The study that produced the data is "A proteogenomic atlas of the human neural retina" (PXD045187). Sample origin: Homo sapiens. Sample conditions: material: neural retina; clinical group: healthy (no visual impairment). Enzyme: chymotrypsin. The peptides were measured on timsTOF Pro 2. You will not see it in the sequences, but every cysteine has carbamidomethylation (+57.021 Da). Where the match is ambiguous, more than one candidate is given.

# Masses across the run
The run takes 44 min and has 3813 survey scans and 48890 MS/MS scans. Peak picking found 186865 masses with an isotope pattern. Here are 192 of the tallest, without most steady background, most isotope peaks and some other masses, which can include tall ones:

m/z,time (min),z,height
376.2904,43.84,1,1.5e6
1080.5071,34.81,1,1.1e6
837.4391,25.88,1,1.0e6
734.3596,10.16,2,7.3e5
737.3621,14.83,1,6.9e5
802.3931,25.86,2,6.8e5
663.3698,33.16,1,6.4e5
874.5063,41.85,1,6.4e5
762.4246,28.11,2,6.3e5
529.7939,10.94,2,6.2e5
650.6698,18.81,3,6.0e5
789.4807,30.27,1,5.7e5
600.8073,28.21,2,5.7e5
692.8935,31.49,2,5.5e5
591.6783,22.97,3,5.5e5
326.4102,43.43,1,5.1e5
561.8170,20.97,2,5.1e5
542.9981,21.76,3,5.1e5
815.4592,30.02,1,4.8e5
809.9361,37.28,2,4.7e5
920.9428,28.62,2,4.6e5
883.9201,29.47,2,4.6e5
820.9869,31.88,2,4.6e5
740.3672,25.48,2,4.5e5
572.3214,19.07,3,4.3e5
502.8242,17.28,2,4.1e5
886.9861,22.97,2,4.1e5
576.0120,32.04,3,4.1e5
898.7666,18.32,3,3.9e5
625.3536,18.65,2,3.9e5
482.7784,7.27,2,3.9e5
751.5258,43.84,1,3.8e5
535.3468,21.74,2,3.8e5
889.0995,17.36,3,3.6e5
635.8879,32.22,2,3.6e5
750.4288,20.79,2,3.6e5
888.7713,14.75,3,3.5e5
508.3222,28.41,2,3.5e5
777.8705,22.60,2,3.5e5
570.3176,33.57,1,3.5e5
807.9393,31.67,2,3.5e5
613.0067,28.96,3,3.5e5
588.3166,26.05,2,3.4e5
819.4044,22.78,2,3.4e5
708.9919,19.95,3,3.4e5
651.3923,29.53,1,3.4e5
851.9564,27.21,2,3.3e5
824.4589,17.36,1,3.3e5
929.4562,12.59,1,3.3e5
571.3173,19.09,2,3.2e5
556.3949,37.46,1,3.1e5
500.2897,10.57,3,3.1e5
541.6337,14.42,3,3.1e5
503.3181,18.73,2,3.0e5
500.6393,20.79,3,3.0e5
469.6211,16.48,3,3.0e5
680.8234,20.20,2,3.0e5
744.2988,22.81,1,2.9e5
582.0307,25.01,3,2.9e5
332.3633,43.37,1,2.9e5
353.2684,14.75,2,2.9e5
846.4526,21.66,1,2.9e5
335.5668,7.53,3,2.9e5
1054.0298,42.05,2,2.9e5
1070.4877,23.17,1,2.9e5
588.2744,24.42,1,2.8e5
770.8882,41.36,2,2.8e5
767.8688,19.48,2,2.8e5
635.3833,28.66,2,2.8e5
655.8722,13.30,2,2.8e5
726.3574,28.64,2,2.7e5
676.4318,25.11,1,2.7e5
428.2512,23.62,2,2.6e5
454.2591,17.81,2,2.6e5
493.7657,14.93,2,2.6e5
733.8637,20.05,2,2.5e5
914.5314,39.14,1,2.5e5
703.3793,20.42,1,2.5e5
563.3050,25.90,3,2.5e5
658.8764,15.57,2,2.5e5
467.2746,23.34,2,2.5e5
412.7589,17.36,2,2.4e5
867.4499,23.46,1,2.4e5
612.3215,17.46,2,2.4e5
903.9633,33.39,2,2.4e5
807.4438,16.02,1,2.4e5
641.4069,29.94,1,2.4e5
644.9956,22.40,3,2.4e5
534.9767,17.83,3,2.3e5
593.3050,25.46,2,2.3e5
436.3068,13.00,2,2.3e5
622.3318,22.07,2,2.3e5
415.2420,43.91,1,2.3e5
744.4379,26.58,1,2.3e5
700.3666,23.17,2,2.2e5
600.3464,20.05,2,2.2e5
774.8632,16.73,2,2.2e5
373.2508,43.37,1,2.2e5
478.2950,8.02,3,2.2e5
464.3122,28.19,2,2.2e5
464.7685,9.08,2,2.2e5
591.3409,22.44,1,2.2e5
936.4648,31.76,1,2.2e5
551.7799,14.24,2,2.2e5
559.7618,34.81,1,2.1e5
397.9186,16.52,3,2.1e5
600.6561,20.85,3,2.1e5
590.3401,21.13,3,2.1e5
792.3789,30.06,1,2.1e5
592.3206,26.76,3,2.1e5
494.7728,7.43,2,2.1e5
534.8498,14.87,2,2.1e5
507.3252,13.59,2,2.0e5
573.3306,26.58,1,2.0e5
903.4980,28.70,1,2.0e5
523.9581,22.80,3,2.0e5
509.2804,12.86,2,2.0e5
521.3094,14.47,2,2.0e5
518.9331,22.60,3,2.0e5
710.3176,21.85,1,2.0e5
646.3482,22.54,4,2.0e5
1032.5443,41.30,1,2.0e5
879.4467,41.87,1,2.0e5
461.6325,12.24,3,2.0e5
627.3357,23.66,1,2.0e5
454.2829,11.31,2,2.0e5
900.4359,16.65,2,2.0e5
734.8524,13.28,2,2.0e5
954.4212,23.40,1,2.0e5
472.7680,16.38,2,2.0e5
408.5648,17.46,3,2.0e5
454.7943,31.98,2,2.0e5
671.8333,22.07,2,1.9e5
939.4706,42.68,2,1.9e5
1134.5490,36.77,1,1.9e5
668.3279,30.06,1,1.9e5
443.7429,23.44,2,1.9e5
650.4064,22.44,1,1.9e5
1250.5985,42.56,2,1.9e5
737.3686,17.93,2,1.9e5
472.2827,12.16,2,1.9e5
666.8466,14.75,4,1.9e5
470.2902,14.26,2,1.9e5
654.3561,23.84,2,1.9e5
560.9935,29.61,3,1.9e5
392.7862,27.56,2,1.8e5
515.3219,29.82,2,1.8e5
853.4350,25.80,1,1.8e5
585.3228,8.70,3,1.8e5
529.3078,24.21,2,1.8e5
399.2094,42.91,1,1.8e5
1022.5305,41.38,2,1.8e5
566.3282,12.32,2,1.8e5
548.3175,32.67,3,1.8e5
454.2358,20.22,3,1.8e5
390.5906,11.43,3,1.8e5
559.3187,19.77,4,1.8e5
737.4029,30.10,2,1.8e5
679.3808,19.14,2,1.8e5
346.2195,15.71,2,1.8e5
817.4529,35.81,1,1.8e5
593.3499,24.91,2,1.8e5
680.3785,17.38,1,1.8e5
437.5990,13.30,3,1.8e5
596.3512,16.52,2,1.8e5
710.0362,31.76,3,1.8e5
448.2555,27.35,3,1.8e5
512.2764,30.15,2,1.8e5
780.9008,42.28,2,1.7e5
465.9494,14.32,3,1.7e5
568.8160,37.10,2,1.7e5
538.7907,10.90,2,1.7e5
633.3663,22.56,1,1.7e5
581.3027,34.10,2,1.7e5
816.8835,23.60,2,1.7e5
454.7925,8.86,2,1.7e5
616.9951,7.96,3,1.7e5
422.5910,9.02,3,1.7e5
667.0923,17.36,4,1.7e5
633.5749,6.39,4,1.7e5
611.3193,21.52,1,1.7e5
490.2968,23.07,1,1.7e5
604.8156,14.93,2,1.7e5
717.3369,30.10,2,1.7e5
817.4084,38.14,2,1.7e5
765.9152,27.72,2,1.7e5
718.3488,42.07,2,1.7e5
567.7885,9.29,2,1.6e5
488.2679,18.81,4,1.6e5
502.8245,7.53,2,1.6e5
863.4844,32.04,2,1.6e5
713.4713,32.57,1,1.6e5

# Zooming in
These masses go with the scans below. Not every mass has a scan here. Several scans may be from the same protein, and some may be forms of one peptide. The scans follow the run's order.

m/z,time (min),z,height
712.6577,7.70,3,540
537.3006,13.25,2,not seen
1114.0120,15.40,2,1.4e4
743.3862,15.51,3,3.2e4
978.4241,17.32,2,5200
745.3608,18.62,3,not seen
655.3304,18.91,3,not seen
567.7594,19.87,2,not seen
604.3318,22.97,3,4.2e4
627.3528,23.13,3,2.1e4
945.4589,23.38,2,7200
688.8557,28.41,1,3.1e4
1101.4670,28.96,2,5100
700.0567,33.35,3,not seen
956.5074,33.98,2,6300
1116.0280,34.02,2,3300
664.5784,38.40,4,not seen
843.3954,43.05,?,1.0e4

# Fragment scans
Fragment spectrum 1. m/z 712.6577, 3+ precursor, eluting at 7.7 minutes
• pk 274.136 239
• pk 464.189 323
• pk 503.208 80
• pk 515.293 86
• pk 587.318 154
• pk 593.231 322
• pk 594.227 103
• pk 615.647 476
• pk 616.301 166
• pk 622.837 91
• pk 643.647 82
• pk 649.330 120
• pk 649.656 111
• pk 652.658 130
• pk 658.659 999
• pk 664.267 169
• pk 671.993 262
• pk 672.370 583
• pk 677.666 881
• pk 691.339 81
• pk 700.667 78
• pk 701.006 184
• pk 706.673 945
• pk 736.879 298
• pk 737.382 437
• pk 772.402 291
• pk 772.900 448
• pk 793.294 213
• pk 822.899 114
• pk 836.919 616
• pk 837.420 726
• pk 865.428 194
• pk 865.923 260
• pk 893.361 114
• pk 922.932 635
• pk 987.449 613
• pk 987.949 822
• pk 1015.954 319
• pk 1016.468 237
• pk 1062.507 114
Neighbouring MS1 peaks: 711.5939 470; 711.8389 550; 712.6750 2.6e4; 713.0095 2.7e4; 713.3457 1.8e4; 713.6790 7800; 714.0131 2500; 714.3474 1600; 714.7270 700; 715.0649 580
Likeliest peptide: TRKGEEESQKAVEAEGDEGS - confident
Assignments:
  593.231 y6
  664.267 y7
  793.294 y8
  587.318 b10++
  622.837 b11++
  672.370 b12++
  736.879 b13++
  772.402 b14++
  836.919 b15++
  865.428 b16++
  922.932 b17++
  987.449 b18++
  1015.954 b19++
  706.673 p-H2O+++
  594.227 y6 iso1
  737.382 b13++ iso1
  772.900 b14++ iso1
  837.420 b15++ iso1
  865.923 b16++ iso1
  987.949 b18++ iso1
  1016.468 b19++ iso1

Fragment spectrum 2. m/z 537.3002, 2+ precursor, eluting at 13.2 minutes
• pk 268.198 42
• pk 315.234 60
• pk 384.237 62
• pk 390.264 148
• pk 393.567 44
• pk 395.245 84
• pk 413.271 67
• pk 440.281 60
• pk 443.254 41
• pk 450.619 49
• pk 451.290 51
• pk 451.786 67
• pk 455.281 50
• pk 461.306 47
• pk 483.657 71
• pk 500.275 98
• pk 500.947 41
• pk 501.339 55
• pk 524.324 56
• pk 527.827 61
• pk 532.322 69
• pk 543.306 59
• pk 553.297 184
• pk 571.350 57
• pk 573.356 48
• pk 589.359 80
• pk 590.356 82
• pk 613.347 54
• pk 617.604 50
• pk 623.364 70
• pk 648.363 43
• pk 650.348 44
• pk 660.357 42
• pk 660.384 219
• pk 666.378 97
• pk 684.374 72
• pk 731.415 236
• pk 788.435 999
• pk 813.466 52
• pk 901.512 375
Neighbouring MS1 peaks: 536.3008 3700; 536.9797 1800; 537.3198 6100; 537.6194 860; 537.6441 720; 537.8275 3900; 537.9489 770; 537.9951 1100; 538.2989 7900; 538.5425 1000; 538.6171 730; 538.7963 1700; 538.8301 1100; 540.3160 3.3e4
Likeliest peptide: TALGAAQATAKA - confident
Assignments:
  589.359 y6
  660.357 y7
  731.415 y8
  788.435 y9
  901.512 y10
  613.347 b7
  684.374 b8
  443.254 y5-H2O
  666.378 b8-H2O

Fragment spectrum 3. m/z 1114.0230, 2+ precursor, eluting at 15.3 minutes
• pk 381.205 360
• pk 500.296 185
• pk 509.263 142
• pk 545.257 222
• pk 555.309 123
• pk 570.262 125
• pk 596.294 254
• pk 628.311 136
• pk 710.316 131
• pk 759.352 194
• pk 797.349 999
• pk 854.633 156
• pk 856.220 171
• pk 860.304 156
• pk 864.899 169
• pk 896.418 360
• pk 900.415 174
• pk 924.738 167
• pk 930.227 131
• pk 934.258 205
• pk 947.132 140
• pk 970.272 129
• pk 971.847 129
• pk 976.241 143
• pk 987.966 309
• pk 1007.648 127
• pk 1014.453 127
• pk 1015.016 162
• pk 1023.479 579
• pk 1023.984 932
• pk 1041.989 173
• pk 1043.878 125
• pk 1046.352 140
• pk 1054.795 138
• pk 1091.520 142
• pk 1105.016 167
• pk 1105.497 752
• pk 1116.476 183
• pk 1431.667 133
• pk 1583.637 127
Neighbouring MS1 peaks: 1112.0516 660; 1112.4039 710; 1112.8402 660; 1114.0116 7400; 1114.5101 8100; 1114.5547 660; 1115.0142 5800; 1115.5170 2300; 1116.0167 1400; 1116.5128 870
Likeliest peptide: LSEVASGDNKQTTVSNSQQAY - fairly confident
Assignments:
  710.316 y6
  797.349 y7
  896.418 y8
  759.352 b8
  987.966 b19++
  1023.479 b20++
  1105.016 p-H2O++
  1105.497 p-NH3++
  1023.984 b20++ iso1

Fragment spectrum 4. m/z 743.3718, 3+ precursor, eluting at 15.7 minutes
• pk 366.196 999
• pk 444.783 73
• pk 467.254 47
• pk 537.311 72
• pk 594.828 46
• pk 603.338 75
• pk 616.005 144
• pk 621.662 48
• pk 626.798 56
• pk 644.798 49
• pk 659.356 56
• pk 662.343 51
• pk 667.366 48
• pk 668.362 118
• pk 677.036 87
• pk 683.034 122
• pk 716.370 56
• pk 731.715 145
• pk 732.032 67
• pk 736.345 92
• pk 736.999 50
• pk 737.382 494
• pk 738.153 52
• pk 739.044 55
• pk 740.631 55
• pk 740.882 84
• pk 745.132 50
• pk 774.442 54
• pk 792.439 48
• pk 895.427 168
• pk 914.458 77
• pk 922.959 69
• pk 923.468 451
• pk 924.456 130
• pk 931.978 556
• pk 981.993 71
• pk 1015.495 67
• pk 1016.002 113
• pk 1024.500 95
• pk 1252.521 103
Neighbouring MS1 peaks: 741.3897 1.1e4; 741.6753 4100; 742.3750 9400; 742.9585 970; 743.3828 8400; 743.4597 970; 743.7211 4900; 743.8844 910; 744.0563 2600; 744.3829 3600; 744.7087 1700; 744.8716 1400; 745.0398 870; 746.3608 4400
Likeliest peptide: QHGKVEIIANDQGNRTTPSY - fairly confident
Assignments:
  895.427 y8
  1252.521 y11
  626.798 y11++
  981.993 y18++
  792.439 b7
  603.338 b11++
  667.366 b12++
  931.978 b17++
  662.343 b6-NH3
  774.442 b7-H2O
  537.311 b10-NH3++
  922.959 b17-H2O++
  923.468 b17-NH3++
  1015.495 b19-NH3++
  737.382 p-H2O+++
  1016.002 b19-NH3++ iso1

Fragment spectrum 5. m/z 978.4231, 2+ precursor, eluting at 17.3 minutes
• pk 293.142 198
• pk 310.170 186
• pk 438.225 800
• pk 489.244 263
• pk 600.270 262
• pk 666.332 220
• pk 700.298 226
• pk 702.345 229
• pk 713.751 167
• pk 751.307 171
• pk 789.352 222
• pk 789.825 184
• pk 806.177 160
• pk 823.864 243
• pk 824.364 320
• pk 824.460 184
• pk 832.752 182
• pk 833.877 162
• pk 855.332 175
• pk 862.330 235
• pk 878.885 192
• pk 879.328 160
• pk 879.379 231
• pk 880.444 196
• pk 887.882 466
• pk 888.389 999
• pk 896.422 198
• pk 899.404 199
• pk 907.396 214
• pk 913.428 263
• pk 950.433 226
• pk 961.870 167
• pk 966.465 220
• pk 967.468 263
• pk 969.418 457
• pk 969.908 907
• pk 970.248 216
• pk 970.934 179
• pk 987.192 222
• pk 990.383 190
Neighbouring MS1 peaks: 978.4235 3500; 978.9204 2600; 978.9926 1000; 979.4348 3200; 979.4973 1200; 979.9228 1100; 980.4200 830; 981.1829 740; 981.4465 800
Likeliest peptide: AASMQEDEQSGRDLQQY - fairly confident
Assignments:
  666.332 y5
  966.465 y8
  907.396 y15++
  862.330 b8
  990.383 b9
  823.864 b15++
  887.882 b16++
  789.352 y13-H2O++
  789.825 y13-NH3++
  751.307 b14-NH3++
  878.885 b16-H2O++
  879.379 b16-NH3++
  969.418 p-H2O++
  969.908 p-NH3++
  824.364 b15++ iso1
  967.468 y8 iso1

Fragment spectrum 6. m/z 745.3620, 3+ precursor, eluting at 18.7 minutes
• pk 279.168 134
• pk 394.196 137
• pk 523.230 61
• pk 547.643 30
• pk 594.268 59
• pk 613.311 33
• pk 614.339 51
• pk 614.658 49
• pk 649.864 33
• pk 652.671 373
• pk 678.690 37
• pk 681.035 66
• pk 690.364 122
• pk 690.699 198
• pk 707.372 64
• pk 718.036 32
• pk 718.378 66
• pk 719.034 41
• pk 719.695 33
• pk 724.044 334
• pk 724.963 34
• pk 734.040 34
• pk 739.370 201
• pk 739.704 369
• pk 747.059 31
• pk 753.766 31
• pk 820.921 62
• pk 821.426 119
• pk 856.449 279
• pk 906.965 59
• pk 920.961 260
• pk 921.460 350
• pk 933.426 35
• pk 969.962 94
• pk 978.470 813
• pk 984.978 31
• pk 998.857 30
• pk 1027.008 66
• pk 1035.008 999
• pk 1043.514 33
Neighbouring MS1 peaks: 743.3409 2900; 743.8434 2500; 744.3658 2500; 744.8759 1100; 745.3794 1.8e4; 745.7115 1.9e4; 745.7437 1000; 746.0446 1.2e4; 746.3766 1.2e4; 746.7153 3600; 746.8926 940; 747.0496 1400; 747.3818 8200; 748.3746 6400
Likeliest peptide: TNDKARVEVERDNLAEDIM[Oxidation] - fairly confident
Assignments:
  649.864 b11++
  707.372 b12++
  820.921 b14++
  856.449 b15++
  920.961 b16++
  978.470 b17++
  1035.008 b18++
  969.962 b17-NH3++
  739.370 p-H2O+++
  739.704 p-NH3+++
  821.426 b14++ iso1
  921.460 b16++ iso1

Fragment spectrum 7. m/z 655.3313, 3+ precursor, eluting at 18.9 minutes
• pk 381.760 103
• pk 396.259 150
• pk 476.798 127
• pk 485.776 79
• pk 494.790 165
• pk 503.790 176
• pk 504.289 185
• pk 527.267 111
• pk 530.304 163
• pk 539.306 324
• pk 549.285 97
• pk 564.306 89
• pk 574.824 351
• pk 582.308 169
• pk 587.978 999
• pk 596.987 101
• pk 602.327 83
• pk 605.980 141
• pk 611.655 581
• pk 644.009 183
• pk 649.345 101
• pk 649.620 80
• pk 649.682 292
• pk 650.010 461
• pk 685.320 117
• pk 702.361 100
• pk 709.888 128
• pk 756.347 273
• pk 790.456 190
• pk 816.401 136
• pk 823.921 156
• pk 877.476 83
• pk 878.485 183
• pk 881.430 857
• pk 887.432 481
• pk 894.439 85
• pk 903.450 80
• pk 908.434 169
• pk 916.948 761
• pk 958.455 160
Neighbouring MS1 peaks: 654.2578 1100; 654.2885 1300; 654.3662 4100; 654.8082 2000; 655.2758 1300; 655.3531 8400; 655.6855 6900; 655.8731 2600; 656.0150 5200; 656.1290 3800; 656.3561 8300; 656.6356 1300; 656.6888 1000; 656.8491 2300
Likeliest peptide: KSKFADLSEAANRNNDAL - confident
Assignments:
  702.361 y6
  816.401 y7
  887.432 y8
  958.455 y9
  790.456 b7
  877.476 b8
  539.306 b10++
  574.824 b11++
  709.888 b13++
  823.921 b15++
  881.430 b16++
  916.948 b17++
  685.320 y6-NH3
  908.434 b17-NH3++
  649.345 p-H2O+++
  649.682 p-NH3+++
  650.010 p-NH3+++ iso1

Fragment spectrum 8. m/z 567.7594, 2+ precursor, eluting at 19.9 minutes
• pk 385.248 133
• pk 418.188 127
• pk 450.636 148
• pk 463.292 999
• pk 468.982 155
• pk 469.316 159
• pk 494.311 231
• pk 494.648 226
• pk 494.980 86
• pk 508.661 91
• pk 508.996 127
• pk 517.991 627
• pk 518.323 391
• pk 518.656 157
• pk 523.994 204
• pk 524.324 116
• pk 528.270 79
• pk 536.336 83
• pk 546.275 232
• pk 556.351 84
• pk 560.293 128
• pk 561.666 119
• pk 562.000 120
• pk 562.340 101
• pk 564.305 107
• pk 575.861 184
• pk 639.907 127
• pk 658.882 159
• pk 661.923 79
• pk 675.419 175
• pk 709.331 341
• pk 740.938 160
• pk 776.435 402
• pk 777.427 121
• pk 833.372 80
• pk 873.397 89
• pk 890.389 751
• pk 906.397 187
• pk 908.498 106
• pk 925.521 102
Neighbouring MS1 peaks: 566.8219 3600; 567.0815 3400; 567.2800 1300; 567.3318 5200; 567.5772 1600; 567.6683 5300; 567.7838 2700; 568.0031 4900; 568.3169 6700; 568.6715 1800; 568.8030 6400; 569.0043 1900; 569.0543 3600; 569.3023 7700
Likeliest peptide: MLGGTDSKYY - fairly confident
Assignments:
  560.293 y4
  833.372 y7
  890.389 y8

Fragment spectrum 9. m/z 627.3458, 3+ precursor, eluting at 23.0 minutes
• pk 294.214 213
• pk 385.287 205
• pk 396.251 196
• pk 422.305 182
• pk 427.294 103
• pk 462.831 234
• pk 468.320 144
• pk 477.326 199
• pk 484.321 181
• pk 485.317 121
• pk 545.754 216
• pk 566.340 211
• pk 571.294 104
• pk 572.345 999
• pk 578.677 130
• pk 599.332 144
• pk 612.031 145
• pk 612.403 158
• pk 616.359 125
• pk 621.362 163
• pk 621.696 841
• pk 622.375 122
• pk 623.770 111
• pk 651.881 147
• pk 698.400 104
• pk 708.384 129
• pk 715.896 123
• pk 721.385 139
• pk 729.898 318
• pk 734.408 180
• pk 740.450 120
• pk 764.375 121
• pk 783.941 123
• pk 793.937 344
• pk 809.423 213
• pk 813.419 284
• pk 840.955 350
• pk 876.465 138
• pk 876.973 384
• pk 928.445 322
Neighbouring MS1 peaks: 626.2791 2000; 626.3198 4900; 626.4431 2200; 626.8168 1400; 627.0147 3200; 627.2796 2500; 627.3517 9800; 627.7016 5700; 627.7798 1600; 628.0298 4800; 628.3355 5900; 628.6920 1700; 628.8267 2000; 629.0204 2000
Likeliest peptide: KANVAKAGLVDDFEKKF - confident
Assignments:
  698.400 y5
  813.419 y6
  928.445 y7
  599.332 y10++
  734.408 y13++
  783.941 y14++
  840.955 y15++
  876.465 y16++
  612.403 b6
  740.450 b8
  729.898 b14++
  793.937 b15++
  721.385 b14-NH3++
  621.362 p-H2O+++
  621.696 p-NH3+++

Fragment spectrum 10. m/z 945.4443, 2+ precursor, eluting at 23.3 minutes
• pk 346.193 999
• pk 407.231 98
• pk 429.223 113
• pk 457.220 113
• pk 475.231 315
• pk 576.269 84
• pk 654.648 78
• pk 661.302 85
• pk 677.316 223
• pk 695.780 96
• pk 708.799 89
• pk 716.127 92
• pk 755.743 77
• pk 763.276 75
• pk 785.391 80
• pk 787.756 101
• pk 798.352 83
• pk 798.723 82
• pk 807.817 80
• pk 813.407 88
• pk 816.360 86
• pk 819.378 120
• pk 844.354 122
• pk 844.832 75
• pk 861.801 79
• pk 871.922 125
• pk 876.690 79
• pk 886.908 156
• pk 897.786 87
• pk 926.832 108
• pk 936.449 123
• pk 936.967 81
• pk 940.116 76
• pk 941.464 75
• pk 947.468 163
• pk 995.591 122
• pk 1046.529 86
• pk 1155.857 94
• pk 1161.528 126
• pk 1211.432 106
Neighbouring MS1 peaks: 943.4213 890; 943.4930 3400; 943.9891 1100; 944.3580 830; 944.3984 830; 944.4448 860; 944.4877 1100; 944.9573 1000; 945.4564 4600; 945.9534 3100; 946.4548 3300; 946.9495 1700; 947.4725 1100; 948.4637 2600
Likeliest peptide: VELDEEEVKAATTEPTE - fairly confident
Assignments:
  576.269 y5
  677.316 y6
  819.378 y8
  947.468 y9
  1046.529 y10
  457.220 b4
  844.354 b7
  871.922 b16++
  708.799 y13-NH3++
  886.908 y16-H2O++
  816.360 a7
  936.449 p-H2O++
  936.967 p-NH3++

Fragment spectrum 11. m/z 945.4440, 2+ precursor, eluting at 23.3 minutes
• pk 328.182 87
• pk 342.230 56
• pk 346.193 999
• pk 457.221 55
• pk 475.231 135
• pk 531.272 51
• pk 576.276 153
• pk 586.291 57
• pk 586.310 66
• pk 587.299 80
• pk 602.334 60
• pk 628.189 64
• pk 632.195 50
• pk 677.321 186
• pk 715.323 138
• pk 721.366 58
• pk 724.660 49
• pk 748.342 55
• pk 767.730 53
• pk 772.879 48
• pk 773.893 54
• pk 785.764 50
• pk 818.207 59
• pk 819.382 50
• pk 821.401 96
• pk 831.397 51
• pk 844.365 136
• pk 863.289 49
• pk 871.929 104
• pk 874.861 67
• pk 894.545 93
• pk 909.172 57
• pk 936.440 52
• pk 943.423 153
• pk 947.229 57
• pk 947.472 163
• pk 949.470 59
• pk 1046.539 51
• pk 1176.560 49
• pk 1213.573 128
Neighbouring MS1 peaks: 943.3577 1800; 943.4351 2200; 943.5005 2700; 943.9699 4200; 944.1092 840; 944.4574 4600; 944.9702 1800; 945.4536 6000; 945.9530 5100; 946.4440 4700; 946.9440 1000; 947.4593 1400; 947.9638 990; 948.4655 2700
Same precursor as scan 10 and at about the same time. Shared peaks include scan 10's b7, b16++, y8, y9 and y10.
Likeliest peptide: VELDEEEVKAATTEPTE - confident
Assignments:
  748.342 y7
  819.382 y8
  947.472 y9
  1046.539 y10
  831.397 y15++
  715.323 b6
  844.365 b7
  943.423 b8
  772.879 b14++
  821.401 b15++
  871.929 b16++
  936.440 p-H2O++

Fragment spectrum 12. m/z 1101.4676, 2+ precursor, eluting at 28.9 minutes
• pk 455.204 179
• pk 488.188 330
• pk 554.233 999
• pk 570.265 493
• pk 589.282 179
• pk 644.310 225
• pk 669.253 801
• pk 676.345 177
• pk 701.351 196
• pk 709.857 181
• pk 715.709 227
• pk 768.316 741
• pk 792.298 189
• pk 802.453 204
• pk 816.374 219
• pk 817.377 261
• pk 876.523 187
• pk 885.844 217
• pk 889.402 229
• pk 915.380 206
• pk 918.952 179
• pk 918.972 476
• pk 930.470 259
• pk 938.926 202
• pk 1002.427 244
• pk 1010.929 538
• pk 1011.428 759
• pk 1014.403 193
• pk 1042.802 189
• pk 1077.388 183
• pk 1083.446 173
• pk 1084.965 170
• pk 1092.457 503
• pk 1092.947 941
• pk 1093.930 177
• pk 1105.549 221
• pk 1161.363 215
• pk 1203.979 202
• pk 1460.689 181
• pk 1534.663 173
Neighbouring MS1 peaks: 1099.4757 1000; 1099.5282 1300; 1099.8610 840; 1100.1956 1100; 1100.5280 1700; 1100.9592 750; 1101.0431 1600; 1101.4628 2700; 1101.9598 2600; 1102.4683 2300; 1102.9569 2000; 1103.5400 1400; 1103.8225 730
Likeliest peptide: ETLEDIDKNGDGFVDQDEY - fairly confident
Assignments:
  554.233 y4
  669.253 y5
  768.316 y6
  915.380 y7
  701.351 b6
  816.374 b7
  644.310 b12++
  1010.929 b18++
  455.204 b4-H2O
  570.265 b5-H2O
  1002.427 b18-NH3++
  1092.457 p-H2O++
  1092.947 p-NH3++
  1011.428 b18++ iso1

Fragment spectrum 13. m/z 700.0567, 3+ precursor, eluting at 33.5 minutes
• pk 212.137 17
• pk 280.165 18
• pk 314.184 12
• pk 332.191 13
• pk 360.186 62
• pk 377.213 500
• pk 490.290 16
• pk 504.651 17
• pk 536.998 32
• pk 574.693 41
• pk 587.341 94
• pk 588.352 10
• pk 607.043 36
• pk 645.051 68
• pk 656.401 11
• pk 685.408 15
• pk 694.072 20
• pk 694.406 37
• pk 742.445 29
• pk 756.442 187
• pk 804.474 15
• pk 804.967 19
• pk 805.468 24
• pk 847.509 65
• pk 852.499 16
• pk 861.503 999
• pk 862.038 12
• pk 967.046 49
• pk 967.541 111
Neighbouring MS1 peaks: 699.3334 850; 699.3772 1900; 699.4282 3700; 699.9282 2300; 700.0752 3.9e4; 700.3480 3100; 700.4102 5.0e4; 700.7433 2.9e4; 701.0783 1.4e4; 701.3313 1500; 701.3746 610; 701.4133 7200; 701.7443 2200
Likeliest peptide: RKLLEGEESRISLPLPNF - tentative
Assignments:
  490.290 y4
  587.341 y5
  656.401 b11++
  756.442 b13++
  804.967 b14++
  861.503 b15++
  967.046 b17++
  852.499 b15-H2O++
  694.072 p-H2O+++
  694.406 p-NH3+++
  588.352 y5 iso1
  805.468 b14++ iso1
  967.541 b17++ iso1

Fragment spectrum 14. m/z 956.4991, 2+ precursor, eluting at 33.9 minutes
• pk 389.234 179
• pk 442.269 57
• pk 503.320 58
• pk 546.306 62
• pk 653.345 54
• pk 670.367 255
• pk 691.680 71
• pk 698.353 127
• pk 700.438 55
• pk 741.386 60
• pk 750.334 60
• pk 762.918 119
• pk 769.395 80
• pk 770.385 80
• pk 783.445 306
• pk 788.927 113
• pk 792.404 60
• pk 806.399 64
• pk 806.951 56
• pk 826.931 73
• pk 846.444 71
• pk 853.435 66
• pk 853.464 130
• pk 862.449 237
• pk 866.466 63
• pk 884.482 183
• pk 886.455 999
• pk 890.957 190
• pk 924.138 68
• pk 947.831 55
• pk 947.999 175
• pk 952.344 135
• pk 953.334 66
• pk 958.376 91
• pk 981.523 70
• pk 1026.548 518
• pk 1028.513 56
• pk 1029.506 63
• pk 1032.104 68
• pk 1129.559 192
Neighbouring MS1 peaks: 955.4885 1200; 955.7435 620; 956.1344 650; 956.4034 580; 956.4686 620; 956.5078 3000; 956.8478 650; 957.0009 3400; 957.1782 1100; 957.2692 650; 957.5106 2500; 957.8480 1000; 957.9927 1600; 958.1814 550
Likeliest peptide: ANKQDLLTAAPASEIAEGL - fairly confident
Assignments:
  886.455 y9
  1028.513 y11
  1129.559 y12
  670.367 b6
  783.445 b7
  884.482 b8
  1026.548 b10
  862.449 b17++
  890.957 b18++
  653.345 b6-NH3
  866.466 b8-H2O
  788.927 b16-H2O++
  853.435 b17-H2O++
  947.999 p-NH3++
  1029.506 y11 iso1

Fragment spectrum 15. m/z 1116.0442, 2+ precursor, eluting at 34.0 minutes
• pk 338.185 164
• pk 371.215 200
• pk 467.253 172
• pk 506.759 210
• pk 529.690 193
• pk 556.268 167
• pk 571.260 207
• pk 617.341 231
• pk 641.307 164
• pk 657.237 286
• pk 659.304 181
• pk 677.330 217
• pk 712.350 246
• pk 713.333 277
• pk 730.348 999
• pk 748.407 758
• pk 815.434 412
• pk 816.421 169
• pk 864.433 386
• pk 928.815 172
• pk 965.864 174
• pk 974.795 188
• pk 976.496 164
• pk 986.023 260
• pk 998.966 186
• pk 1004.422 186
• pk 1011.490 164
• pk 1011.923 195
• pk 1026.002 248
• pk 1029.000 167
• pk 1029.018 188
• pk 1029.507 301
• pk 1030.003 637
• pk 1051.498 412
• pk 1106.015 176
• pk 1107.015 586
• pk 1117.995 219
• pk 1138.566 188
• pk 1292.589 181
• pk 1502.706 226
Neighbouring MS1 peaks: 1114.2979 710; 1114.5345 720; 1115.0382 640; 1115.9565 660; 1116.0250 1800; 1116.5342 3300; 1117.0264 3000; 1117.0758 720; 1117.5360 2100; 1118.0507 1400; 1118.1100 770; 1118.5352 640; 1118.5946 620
Likeliest peptide: SSPVNSSAPLAEDIDPELARY - fairly confident
Assignments:
  338.185 y2
  748.407 y6
  976.496 y8
  1029.018 y19++
  659.304 b7
  730.348 b8
  1011.490 b11
  641.307 b7-H2O
  712.350 b8-H2O
  713.333 b8-NH3
  1107.015 p-H2O++
  556.268 int(PVNSSA)
  1029.507 y19++ iso1
  1030.003 y19++ iso2

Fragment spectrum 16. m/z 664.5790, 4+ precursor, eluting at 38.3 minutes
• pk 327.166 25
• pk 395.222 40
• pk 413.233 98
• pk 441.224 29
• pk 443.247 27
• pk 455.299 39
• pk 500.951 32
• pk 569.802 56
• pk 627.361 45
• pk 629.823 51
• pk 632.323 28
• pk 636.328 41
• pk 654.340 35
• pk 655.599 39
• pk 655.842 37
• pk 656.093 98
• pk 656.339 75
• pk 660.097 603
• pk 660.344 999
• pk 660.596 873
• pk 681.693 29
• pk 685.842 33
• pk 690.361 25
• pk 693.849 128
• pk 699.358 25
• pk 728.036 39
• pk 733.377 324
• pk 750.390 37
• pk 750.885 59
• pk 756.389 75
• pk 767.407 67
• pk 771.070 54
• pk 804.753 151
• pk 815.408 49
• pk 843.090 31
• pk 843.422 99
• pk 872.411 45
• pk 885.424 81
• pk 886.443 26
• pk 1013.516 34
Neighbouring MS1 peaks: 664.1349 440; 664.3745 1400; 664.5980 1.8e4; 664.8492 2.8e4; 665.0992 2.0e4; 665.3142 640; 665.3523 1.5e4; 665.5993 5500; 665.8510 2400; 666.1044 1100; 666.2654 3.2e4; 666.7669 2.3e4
Likeliest peptide: QDTIGRLQDEIQNMKEEMARHL - confident
Assignments:
  627.361 y5
  756.389 y6
  885.424 y7
  1013.516 y8
  629.823 y10++
  693.849 y11++
  750.390 y12++
  872.411 y14++
  733.377 y18+++
  771.070 y19+++
  804.753 y20+++
  843.090 y21+++
  699.358 b12++
  654.340 b6-NH3
  327.166 b6-H2O++
  767.407 b7-NH3
  569.802 b10-H2O++
  690.361 b12-H2O++
  660.097 p-H2O++++
  660.344 p-NH3++++
  660.596 p-NH3++++ iso1
  750.885 y12++ iso1

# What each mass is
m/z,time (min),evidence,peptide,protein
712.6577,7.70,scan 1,TRKGEEESQKAVEAEGDEGS,ARR3
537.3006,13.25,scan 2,TALGAAQATAKA,PFDN5
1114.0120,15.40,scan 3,LSEVASGDNKQTTVSNSQQAY,YWHAB
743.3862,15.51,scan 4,QHGKVEIIANDQGNRTTPSY,HSPA8 (or a close relative)
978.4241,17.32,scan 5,AASMQEDEQSGRDLQQY,SEC22B
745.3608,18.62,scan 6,TNDKARVEVERDNLAEDIM[Oxidation],VIM
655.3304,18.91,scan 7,KSKFADLSEAANRNNDAL,VIM
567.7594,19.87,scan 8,MLGGTDSKYY,CTSD
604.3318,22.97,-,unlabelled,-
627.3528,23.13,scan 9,KANVAKAGLVDDFEKKF,ATP5PD
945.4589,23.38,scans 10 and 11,VELDEEEVKAATTEPTE,BCL2L13
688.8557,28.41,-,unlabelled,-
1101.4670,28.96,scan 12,ETLEDIDKNGDGFVDQDEY,RCN1
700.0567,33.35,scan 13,RKLLEGEESRISLPLPNF (uncertain),"VIM, if the peptide is right"
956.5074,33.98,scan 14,ANKQDLLTAAPASEIAEGL,ARL3
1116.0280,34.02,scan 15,SSPVNSSAPLAEDIDPELARY,HGS
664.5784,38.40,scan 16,QDTIGRLQDEIQNMKEEMARHL,VIM
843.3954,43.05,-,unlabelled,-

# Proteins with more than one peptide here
- Scans 6, 7 and 16: 3 peptides of Vimentin (VIM, P08670). These scans cover residues 165-183, 292-309 and 359-380 of its 466 residues. Scan 13 may belong here too.